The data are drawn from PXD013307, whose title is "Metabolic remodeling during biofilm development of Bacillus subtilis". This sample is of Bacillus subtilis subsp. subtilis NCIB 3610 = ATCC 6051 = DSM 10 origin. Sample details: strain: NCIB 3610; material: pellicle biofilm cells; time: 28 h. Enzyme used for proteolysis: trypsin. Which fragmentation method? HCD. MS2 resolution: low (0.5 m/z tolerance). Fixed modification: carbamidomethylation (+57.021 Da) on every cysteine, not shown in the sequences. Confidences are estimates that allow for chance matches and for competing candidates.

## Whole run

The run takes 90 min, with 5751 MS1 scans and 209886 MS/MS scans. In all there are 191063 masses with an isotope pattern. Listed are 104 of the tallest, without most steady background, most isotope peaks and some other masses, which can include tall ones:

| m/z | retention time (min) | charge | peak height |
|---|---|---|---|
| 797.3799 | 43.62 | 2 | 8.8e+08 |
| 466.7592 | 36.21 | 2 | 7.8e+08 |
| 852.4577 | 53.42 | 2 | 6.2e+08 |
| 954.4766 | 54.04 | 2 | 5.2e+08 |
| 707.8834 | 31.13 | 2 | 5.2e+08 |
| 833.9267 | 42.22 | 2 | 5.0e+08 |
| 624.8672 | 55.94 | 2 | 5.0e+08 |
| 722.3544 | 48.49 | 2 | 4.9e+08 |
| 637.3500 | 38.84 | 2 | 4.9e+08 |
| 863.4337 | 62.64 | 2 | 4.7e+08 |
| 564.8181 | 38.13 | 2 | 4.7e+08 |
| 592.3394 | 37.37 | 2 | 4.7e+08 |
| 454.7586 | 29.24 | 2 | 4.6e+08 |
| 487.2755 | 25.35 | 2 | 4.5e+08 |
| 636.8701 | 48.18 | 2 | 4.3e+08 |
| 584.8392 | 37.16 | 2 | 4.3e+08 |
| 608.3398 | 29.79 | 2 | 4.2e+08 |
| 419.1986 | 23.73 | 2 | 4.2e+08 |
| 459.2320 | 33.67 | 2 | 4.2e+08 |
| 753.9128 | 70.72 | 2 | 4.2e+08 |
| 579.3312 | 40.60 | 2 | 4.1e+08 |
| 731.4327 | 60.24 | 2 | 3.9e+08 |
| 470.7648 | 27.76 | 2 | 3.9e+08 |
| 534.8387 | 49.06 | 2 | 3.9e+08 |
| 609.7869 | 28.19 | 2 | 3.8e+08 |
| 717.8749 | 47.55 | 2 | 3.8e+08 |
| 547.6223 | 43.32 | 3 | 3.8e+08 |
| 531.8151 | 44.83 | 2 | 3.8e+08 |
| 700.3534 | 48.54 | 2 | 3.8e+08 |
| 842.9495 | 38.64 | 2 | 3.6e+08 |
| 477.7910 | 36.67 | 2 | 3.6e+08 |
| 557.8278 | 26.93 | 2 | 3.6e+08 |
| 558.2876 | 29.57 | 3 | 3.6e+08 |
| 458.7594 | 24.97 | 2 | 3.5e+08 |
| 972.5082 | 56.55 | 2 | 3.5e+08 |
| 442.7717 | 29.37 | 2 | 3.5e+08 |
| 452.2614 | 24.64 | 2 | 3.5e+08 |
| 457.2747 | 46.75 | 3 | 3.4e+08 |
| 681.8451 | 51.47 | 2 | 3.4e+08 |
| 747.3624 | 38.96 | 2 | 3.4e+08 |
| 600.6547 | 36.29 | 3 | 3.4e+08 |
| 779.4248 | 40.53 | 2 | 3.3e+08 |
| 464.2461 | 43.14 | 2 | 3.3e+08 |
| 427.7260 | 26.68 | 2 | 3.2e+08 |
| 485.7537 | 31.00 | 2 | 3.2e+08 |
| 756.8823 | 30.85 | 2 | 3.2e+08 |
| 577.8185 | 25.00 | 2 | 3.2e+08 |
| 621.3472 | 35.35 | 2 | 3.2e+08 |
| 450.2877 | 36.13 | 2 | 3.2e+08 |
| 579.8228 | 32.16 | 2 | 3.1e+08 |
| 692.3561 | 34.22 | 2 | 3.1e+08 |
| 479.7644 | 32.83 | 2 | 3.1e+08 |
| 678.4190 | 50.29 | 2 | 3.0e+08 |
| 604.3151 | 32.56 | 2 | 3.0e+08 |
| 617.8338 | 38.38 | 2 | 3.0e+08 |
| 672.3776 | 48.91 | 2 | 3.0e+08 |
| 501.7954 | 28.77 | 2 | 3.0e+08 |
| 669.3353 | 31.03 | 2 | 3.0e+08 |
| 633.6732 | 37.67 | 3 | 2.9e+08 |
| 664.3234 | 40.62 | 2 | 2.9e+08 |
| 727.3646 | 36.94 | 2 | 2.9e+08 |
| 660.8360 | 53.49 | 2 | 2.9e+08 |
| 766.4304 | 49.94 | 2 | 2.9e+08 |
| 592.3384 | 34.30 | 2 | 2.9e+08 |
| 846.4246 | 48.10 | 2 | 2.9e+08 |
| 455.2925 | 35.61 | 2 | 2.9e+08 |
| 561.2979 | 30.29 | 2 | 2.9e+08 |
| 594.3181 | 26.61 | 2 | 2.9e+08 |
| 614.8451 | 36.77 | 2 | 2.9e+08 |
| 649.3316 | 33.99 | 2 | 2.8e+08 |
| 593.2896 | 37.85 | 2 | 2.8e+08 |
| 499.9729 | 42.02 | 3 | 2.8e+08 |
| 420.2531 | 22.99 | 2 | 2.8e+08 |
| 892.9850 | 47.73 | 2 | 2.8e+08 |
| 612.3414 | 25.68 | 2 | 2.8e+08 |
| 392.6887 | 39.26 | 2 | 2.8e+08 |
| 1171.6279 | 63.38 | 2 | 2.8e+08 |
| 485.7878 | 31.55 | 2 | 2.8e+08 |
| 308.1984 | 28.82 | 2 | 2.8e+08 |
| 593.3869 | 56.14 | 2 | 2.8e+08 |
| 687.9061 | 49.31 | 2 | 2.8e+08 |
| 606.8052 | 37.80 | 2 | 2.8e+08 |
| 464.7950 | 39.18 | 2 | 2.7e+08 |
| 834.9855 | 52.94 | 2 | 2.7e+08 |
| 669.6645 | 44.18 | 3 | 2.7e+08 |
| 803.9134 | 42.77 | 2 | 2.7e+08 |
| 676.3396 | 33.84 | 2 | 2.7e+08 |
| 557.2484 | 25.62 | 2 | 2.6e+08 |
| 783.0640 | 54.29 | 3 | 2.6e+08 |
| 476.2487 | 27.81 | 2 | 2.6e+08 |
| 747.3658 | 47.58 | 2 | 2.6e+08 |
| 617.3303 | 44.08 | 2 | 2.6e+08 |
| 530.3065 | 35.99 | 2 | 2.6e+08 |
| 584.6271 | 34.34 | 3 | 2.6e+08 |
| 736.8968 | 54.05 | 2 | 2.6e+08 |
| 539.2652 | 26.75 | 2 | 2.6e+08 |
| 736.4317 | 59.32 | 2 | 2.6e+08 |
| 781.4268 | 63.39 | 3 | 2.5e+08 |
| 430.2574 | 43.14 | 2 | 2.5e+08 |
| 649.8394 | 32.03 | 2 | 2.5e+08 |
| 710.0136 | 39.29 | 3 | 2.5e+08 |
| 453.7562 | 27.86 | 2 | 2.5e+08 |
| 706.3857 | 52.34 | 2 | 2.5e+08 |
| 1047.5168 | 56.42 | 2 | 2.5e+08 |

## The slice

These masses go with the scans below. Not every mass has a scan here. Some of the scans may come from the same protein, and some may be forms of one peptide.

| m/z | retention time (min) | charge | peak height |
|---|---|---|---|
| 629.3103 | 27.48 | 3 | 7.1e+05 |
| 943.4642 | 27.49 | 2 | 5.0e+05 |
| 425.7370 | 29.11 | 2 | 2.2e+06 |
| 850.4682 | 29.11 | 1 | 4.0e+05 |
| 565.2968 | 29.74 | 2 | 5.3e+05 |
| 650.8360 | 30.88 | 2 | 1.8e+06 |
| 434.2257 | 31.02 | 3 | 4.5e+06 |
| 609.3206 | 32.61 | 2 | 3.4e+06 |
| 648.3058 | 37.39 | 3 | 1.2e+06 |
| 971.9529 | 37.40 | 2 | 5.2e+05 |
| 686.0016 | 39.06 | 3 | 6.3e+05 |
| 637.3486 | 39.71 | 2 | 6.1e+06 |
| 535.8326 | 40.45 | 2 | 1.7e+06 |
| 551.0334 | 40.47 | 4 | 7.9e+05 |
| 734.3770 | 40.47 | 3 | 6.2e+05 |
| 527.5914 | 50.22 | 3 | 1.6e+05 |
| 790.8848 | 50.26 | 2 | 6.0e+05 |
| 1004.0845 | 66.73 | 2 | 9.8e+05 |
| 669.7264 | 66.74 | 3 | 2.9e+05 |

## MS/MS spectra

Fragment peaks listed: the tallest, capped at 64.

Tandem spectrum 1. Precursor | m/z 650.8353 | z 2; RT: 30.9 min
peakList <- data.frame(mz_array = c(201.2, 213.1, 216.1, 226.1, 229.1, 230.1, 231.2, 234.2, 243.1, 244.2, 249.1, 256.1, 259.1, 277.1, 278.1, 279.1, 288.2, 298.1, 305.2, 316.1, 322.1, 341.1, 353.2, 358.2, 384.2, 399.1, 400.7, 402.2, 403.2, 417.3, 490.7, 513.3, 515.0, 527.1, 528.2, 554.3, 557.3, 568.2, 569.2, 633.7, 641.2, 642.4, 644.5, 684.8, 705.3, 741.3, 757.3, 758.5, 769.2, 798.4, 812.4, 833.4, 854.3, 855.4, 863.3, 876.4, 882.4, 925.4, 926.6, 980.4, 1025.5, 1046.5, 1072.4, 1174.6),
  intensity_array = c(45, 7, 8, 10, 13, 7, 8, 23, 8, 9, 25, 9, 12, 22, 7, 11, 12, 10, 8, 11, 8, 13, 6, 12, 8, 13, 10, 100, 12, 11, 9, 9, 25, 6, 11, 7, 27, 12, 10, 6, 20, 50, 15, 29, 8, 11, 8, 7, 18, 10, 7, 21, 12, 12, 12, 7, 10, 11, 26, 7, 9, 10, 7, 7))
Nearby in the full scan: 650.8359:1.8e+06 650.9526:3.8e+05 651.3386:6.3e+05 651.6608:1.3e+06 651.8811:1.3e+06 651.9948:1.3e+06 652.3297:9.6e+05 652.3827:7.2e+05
Best candidate: EFVANVSHELR, probability 99%
Ion assignments:
| m/z | ion |
|---|---|
| 249.1 | a2 |
| 277.1 | b2 |
| 641.2 | y5 |
| 399.1 | y3-18 |
| 854.3 | y7 |
| 288.2 | y2 |
| 259.1 | b2-18 |
| 358.2 | b3-18 |
| 925.4 | y8 |
| 417.3 | y3 |
| 554.3 | y4 |

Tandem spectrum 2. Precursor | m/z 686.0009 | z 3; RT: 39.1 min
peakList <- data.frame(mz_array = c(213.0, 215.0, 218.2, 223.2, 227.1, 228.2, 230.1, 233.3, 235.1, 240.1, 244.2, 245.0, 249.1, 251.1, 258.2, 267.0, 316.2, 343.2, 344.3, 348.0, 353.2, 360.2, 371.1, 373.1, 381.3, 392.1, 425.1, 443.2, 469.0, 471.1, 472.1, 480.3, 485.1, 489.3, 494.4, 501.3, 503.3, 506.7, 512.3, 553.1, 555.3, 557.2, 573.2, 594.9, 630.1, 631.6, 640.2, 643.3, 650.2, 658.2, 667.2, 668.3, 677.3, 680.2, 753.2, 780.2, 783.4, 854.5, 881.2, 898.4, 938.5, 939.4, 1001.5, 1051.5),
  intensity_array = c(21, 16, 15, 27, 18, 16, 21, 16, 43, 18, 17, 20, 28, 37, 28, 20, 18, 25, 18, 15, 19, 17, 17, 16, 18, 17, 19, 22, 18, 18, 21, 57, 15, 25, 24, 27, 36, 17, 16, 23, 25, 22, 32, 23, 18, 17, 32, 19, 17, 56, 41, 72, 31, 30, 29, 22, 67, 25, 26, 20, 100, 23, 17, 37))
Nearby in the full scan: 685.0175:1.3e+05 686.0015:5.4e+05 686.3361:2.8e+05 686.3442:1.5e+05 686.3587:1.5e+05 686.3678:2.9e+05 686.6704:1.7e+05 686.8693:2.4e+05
Best candidate: EDFEHLPHLGTLNQSYR, probability 99%
Ion assignments:
| m/z | ion |
|---|---|
| 938.5 | y8 |
| 658.2 | b5 |
| 667.2 | y5 |
| 1051.5 | y9 |
| 503.3 | b8(2+) |
| 640.2 | b5-18 |
| 680.2 | precursor-18(3+) |
| 494.4 | b8-18(2+) |
| 553.1 | y4 |
| 594.9 | y10(2+) |
| 939.4 | y8 iso1 |
| 245.0 | b2 |
| 425.1 | y3 |
| 643.3 | y11(2+) or y16(3+) |
| 392.1 | b3 |
| 650.2 | y5-17 |

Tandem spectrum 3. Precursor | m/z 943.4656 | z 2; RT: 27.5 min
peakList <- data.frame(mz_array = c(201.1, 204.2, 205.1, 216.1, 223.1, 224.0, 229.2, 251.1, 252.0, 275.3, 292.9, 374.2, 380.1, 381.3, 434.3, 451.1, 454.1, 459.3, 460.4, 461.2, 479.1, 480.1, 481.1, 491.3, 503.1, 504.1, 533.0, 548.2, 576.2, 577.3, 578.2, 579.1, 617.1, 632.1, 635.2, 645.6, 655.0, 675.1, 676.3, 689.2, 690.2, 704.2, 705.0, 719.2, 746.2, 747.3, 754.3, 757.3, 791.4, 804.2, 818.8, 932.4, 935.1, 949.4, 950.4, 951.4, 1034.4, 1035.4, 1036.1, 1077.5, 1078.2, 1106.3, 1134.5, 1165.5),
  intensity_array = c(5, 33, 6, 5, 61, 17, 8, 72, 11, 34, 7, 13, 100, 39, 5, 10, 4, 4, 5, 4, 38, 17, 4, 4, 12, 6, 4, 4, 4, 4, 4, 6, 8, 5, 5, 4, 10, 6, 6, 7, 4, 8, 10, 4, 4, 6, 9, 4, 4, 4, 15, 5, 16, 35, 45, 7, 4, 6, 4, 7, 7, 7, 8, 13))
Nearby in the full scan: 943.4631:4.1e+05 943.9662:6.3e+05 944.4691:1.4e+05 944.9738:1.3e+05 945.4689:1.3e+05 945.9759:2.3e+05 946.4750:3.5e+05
Best candidate: SYEVVGSSKPYGEEVAGK, probability 99%
Ion assignments:
| m/z | ion |
|---|---|
| 380.1 | b3 |
| 251.1 | b2 |
| 223.1 | a2 |
| 479.1 | b4 |
| 949.4 | y9 |
| 275.3 | y3 |
| 204.2 | y2 |
| 818.8 | y16(2+) |
| 374.2 | y4 |
| 503.1 | y5 |
| 451.1 | a4 |
| 655.0 | y13(2+) |
| 754.3 | y15(2+) |
| 1077.5 | y10 |
| 689.2 | y7 |
| 932.4 | y9-17 |
| 635.2 | b6 |
| 791.4 | b8-18 |
| 1034.4 | b10 |

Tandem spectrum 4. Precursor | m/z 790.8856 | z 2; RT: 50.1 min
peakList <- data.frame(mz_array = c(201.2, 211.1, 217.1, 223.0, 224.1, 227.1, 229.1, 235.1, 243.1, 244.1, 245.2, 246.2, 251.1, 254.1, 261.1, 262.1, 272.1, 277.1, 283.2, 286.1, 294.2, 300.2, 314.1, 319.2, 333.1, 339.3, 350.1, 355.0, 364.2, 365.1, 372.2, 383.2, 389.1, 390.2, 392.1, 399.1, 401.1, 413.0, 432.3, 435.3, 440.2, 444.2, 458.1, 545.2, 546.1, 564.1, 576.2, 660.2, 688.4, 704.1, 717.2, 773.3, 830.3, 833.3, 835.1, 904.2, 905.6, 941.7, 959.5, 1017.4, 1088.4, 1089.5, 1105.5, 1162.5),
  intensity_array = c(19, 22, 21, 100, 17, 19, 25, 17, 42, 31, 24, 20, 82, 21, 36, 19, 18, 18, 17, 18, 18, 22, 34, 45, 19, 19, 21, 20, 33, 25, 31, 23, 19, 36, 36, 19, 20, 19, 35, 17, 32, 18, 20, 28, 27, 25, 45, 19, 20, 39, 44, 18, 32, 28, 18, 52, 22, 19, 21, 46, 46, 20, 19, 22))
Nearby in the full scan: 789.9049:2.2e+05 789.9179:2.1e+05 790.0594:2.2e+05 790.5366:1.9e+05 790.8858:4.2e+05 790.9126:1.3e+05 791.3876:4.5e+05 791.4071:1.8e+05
Best candidate: SYLEALAEGAWENK, probability 99%
Ion assignments:
| m/z | ion |
|---|---|
| 223.0 | a2 |
| 251.1 | b2 |
| 904.2 | y8 |
| 1088.4 | y10 |
| 1017.4 | y9 |
| 576.2 | y4 |
| 243.1 | y2-18 |
| 704.1 | y6 |
| 261.1 | y2 |
| 390.2 | y3 |
| 364.2 | b3 |
| 833.3 | y7 |
| 564.1 | b5 |
| 1089.5 | y10 iso1 |

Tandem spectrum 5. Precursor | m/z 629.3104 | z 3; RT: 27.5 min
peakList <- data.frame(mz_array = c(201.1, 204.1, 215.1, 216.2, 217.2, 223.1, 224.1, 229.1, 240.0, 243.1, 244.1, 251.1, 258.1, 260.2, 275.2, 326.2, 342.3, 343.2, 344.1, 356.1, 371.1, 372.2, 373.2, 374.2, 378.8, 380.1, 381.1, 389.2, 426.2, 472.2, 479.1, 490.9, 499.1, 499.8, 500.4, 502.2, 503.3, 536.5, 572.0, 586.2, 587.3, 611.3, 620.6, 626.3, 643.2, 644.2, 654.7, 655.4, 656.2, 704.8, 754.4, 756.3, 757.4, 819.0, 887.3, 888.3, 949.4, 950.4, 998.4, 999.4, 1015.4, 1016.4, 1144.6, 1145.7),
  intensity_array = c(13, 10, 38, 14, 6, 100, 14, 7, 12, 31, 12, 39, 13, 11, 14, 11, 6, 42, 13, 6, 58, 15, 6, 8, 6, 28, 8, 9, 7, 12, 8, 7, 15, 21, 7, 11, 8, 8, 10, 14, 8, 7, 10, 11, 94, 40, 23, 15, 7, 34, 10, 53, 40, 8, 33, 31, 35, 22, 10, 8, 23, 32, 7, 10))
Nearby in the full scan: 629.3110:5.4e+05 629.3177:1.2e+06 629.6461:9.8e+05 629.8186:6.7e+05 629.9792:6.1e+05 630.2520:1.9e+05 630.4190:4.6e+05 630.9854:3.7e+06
Same neutral mass as scan 3, at another charge and at about the same time. Recurring here: scan 3's b2, b3, b4, y2, y3, y4, y9 and y13(2+).
Best candidate: SYEVVGSSKPYGEEVAGK, probability 99%
Ion assignments:
| m/z | ion |
|---|---|
| 223.1 | a2 |
| 251.1 | b2 |
| 949.4 | y9 |
| 704.8 | y14(2+) |
| 380.1 | b3 |
| 654.7 | y13(2+) |
| 950.4 | y9 iso1 |
| 275.2 | y3 |
| 258.1 | y3-17 |
| 626.3 | y12(2+) |
| 204.1 | y2 |
| 389.2 | y11(3+) |
| 479.1 | b4 |
| 381.1 | b3 iso1 |
| 374.2 | y4 |
| 356.1 | y4-18 |

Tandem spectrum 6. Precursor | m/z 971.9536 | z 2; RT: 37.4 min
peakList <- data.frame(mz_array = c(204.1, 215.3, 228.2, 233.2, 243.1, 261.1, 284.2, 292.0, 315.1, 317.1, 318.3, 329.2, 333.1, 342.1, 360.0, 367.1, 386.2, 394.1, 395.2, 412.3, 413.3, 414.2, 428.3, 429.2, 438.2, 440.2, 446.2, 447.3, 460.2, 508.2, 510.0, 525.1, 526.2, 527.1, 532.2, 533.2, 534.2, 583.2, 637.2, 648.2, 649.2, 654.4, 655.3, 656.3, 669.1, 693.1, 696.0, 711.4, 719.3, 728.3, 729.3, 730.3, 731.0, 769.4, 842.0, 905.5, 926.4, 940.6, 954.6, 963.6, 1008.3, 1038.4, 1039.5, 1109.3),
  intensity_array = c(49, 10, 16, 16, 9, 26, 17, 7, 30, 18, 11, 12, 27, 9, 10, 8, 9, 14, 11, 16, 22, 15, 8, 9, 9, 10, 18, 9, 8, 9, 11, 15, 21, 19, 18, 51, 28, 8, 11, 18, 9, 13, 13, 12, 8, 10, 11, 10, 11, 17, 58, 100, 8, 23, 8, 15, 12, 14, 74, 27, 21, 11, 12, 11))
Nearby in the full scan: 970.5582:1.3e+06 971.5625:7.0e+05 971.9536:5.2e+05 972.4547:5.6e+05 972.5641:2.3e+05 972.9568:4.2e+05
Best candidate: EMVQAHGGDIWADSIEGK, probability 99%
Ion assignments:
| m/z | ion |
|---|---|
| 533.2 | y5 |
| 204.1 | y2 |
| 315.1 | y3-18 |
| 333.1 | y3 |
| 261.1 | b2 |
| 446.2 | y4 |
| 648.2 | y6 or b12(2+) |
| 728.3 | y14(2+) |
| 905.5 | y8 |
| 719.3 | y7 |
| 1038.4 | b10 |
| 360.0 | b3 |
| 342.1 | b3-18 |
| 429.2 | y4-17 |
| 243.1 | b2-18 |
| 460.2 | a4 |
| 842.0 | y16(2+) |

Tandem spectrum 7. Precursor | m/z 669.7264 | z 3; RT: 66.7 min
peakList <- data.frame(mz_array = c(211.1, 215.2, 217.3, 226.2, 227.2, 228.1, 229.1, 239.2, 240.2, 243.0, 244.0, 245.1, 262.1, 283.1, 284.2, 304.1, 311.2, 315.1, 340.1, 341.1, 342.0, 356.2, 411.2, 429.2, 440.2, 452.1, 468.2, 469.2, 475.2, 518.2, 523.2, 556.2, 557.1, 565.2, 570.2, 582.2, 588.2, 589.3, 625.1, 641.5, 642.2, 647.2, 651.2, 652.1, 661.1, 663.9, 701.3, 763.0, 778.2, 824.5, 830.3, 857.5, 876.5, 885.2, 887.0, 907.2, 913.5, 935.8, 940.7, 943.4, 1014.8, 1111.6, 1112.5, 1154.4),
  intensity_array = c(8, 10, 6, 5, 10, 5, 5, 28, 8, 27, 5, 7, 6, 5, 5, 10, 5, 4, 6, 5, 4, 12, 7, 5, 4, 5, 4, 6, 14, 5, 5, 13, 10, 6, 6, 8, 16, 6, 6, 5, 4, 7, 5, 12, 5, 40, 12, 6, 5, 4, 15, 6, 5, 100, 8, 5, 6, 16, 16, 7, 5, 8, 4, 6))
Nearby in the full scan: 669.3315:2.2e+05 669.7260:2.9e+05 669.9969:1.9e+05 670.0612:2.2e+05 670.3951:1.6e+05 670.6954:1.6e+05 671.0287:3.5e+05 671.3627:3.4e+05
Best candidate: NGAIILLNSPALELLNVSR, probability 99%
Ion assignments:
| m/z | ion |
|---|---|
| 663.9 | precursor-18(3+) |
| 243.0 | b3 |
| 588.2 | y5 |
| 830.3 | y7 |
| 475.2 | y4 |
| 556.2 | y10(2+) |
| 701.3 | y6 |
| 356.2 | b4 |
| 215.2 | a3 |
| 1111.6 | y10 |
| 582.2 | b6 |
| 943.4 | y8 |
| 469.2 | b5 |
| 262.1 | y2 |
| 565.2 | b6-17 |
| 452.1 | b5-17 |
| 1112.5 | y10 iso1 |

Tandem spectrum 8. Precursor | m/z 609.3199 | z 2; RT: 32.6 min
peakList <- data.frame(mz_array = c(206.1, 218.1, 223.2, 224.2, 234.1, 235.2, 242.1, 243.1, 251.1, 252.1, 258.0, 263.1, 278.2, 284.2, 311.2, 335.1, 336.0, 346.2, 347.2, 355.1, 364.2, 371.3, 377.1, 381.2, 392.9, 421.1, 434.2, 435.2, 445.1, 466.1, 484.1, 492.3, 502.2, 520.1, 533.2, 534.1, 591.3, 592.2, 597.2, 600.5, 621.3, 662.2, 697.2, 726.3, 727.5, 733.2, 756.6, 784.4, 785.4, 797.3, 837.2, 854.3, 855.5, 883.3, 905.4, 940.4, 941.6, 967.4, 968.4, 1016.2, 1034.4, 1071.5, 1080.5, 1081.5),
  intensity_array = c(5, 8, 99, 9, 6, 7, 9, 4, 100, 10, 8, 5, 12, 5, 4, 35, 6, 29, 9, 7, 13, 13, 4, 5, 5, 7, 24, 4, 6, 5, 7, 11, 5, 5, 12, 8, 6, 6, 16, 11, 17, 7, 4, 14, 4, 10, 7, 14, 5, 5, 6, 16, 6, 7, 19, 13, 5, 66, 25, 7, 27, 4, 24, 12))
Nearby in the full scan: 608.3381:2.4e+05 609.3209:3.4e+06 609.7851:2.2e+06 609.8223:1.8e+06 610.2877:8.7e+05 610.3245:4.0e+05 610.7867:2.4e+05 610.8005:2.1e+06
Best candidate: HLLQEYVGMK, probability 99%
Ion assignments:
| m/z | ion |
|---|---|
| 251.1 | b2 |
| 223.2 | a2 |
| 967.4 | y8 |
| 335.1 | y3 |
| 346.2 | b3-18 |
| 968.4 | y8 iso1 |
| 1080.5 | y9 |
| 434.2 | y4 |
| 621.3 | b5 |
| 597.2 | y5 |
| 854.3 | y7 |
| 784.4 | b6 |
| 726.3 | y6 |
| 364.2 | b3 |
| 940.4 | b8 |
| 1081.5 | y9 iso1 |
| 278.2 | y2 |
| 600.5 | precursor-18(2+) |
| 492.3 | b4 |
| 883.3 | b7 |
| 234.1 | b2-17 |
| 941.6 | b8 iso1 |
| 785.4 | b6 iso1 |
| 435.2 | y4 iso1 |
| 1071.5 | b9 |

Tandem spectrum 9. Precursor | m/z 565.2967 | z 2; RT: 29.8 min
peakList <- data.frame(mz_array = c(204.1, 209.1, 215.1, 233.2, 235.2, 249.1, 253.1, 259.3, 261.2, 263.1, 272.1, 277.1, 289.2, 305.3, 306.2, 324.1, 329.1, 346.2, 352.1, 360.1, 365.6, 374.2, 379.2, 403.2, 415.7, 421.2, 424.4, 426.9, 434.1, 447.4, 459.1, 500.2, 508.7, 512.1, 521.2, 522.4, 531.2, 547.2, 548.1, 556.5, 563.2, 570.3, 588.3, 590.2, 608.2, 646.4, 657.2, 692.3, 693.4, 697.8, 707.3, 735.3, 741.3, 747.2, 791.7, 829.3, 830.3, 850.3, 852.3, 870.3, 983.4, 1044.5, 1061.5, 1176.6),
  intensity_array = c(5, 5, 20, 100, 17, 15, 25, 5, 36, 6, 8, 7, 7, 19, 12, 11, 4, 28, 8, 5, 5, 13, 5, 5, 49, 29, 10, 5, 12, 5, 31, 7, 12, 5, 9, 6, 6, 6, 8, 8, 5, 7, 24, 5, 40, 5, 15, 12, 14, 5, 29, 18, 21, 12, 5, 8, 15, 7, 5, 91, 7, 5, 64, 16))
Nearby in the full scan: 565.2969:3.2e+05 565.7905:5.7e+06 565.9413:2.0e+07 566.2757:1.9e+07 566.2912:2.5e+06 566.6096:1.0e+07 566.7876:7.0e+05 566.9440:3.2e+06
Best candidate: no confident match

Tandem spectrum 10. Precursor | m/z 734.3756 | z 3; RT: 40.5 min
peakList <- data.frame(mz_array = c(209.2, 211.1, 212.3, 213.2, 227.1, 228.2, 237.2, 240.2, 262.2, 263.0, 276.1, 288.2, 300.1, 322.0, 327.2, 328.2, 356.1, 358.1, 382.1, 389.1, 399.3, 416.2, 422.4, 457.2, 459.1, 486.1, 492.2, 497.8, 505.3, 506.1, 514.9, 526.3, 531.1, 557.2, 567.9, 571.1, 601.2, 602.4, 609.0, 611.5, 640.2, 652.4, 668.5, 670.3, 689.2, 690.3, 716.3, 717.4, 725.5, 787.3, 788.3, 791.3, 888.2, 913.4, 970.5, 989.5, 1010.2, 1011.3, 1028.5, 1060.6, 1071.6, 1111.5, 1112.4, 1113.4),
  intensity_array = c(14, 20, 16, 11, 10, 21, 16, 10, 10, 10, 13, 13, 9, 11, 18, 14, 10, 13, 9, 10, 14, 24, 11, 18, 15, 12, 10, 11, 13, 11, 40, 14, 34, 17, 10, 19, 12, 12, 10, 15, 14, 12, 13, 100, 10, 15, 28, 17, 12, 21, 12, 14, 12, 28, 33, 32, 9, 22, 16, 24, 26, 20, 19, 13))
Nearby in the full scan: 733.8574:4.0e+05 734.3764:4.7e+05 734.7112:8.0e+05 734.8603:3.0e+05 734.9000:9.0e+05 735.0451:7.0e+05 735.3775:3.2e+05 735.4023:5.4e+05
Best candidate: KYGHDEIGQLATTFNHLTR, probability 99%
Ion assignments:
| m/z | ion |
|---|---|
| 514.9 | b9(2+) |
| 531.1 | y9(2+) |
| 989.5 | y8 |
| 1060.6 | y9 |
| 787.3 | y6 |
| 1028.5 | b9 |
| 640.2 | y5 |
| 526.3 | y4 |
| 276.1 | y2 |
| 486.1 | b4 |
| 601.2 | b5 |
| 788.3 | y6 iso1 |
| 422.4 | b7(2+) |
| 389.1 | y3 |

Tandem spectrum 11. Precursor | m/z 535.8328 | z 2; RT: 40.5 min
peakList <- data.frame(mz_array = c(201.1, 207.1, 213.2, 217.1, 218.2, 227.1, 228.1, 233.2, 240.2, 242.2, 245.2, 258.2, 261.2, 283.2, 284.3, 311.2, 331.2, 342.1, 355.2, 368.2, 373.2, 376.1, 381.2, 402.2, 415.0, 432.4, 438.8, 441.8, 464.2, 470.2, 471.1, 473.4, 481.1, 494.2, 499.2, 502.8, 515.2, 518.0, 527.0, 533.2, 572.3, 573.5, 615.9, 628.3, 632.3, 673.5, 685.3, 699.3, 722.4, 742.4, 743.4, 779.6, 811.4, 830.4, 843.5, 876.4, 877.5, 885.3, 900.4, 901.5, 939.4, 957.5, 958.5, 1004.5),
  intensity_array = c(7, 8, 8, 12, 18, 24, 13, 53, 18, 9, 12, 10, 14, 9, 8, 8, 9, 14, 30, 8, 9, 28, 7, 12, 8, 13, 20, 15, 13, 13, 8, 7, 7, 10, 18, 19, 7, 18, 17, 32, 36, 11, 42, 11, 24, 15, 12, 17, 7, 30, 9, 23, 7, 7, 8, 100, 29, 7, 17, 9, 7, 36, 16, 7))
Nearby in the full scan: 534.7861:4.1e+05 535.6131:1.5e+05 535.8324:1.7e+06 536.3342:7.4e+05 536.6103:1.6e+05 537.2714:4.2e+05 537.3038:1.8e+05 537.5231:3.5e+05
Best candidate: LGGTGLGLAIAK, probability 99%
Ion assignments:
| m/z | ion |
|---|---|
| 572.3 | y6 |
| 957.5 | y11 |
| 742.4 | y8 |
| 218.2 | y2 |
| 499.2 | b6 |
| 527.0 | precursor-18(2+) |
| 900.4 | y10 |
| 958.5 | y11 iso1 |
| 228.1 | b3 |
| 685.3 | y7 |
| 402.2 | y4 |
| 331.2 | y3 |
| 743.4 | y8 iso1 |
| 901.5 | y10 iso1 |
| 368.2 | b5-18 |
| 843.5 | y9 |
| 311.2 | b4-18 |
| 722.4 | b9-18 |
| 515.2 | y5 |
| 481.1 | b6-18 |
| 939.4 | y11-18 |
| 201.1 | y2-17 |

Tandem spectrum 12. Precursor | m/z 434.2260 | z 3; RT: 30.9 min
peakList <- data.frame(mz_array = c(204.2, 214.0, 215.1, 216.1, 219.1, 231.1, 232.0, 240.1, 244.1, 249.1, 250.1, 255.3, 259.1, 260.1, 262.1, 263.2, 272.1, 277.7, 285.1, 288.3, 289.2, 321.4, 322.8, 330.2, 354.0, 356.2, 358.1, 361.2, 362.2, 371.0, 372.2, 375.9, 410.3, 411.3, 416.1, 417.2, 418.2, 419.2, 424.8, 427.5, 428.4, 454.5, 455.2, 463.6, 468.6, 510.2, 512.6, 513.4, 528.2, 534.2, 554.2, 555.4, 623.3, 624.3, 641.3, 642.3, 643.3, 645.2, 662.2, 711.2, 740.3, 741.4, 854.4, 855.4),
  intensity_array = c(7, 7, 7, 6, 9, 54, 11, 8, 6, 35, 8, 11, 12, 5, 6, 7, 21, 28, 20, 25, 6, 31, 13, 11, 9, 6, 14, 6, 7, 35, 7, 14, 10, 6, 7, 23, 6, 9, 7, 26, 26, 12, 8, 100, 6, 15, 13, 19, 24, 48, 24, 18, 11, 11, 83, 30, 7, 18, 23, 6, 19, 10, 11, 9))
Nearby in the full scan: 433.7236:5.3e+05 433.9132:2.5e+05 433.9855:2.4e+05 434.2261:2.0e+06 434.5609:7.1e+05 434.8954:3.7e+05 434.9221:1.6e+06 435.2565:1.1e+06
The same neutral mass as scan 1, in a different charge state and at about the same time. Recurring here: that scan's y2, y3, y4, y5 and y7.
Best candidate: EFVANVSHELR, probability 99%
Ion assignments:
| m/z | ion |
|---|---|
| 463.6 | y8(2+) |
| 641.3 | y5 |
| 249.1 | a2 |
| 371.0 | y6(2+) |
| 321.4 | y5(2+) |
| 277.7 | y4(2+) |
| 288.3 | y2 |
| 554.2 | y4 |
| 417.2 | y3 |
| 272.1 | b5-18(2+) |
| 740.3 | y6 |
| 358.1 | b3-18 |
| 512.6 | y9(2+) |
| 854.4 | y7 |
| 623.3 | y5-18 |
| 741.4 | y6 iso1 |
| 418.2 | y3 iso1 |

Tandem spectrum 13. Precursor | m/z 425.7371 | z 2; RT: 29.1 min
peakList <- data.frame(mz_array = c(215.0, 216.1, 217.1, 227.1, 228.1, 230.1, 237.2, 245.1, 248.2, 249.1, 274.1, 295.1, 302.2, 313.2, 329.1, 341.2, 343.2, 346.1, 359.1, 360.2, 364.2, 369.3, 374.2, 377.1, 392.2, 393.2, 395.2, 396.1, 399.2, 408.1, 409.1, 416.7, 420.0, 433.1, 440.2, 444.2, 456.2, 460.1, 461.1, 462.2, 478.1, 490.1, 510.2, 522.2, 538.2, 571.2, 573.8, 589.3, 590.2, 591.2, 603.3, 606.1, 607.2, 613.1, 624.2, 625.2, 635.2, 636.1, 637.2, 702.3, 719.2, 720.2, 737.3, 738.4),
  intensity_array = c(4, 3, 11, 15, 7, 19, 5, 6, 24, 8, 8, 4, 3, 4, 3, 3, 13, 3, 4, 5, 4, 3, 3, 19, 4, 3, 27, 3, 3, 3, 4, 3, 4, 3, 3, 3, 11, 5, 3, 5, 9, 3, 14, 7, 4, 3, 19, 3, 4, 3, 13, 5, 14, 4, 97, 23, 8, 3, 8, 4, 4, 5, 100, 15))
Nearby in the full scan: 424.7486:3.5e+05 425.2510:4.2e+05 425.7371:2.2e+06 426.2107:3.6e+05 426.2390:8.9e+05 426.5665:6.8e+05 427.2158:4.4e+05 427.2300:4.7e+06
Best candidate: ILNDFTK, probability 99%
Ion assignments:
| m/z | ion |
|---|---|
| 737.3 | y6 |
| 624.2 | y5 |
| 395.2 | y3 |
| 248.2 | y2 |
| 625.2 | y5 iso1 |
| 377.1 | y3-18 |
| 230.1 | y2-18 |
| 227.1 | b2 |
| 738.4 | y6 iso1 |
| 607.2 | y5-17 |
| 510.2 | y4 |
| 603.3 | b5 |
| 456.2 | b4 |
| 313.2 | a3 |
| 341.2 | b3 |
| 396.1 | y3 iso1 |

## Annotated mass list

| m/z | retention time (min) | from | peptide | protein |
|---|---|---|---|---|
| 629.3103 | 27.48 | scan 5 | SYEVVGSSKPYGEEVAGK | walK |
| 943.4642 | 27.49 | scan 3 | SYEVVGSSKPYGEEVAGK | walK |
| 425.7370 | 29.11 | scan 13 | ILNDFTK | walK |
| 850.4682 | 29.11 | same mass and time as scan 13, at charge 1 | ILNDFTK | walK |
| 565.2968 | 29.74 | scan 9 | no label | - |
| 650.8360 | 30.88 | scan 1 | EFVANVSHELR | walK |
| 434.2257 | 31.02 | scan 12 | EFVANVSHELR | walK |
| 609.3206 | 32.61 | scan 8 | HLLQEYVGMK | ykyB |
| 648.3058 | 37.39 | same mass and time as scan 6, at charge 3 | EMVQAHGGDIWADSIEGK | walK |
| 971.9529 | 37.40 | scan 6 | EMVQAHGGDIWADSIEGK | walK |
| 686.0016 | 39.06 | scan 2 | EDFEHLPHLGTLNQSYR | ykyB |
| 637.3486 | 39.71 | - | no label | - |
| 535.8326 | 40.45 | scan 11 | LGGTGLGLAIAK | walK |
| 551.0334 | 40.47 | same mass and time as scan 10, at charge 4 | KYGHDEIGQLATTFNHLTR | walK |
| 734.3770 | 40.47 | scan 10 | KYGHDEIGQLATTFNHLTR | walK |
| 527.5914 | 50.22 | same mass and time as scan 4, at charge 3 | SYLEALAEGAWENK | walK |
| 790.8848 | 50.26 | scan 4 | SYLEALAEGAWENK | walK |
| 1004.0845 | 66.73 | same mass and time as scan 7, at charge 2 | NGAIILLNSPALELLNVSR | walK |
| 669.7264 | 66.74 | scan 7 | NGAIILLNSPALELLNVSR | walK |

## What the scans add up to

- Scans 1, 3, 4, 5, 6, 7, 10, 11, 12 and 13: 8 peptides of Sensor histidine kinase WalK (walK, Q45614). These scans cover residues 80-86, 99-116, 231-249, 282-300, 379-389, 397-410 and 561-590 of its 611 residues.
- Scans 2 and 8: 2 peptides of Uncharacterized protein YkyB (ykyB, P42430). These scans cover residues 90-106 and 119-128 of its 154 residues.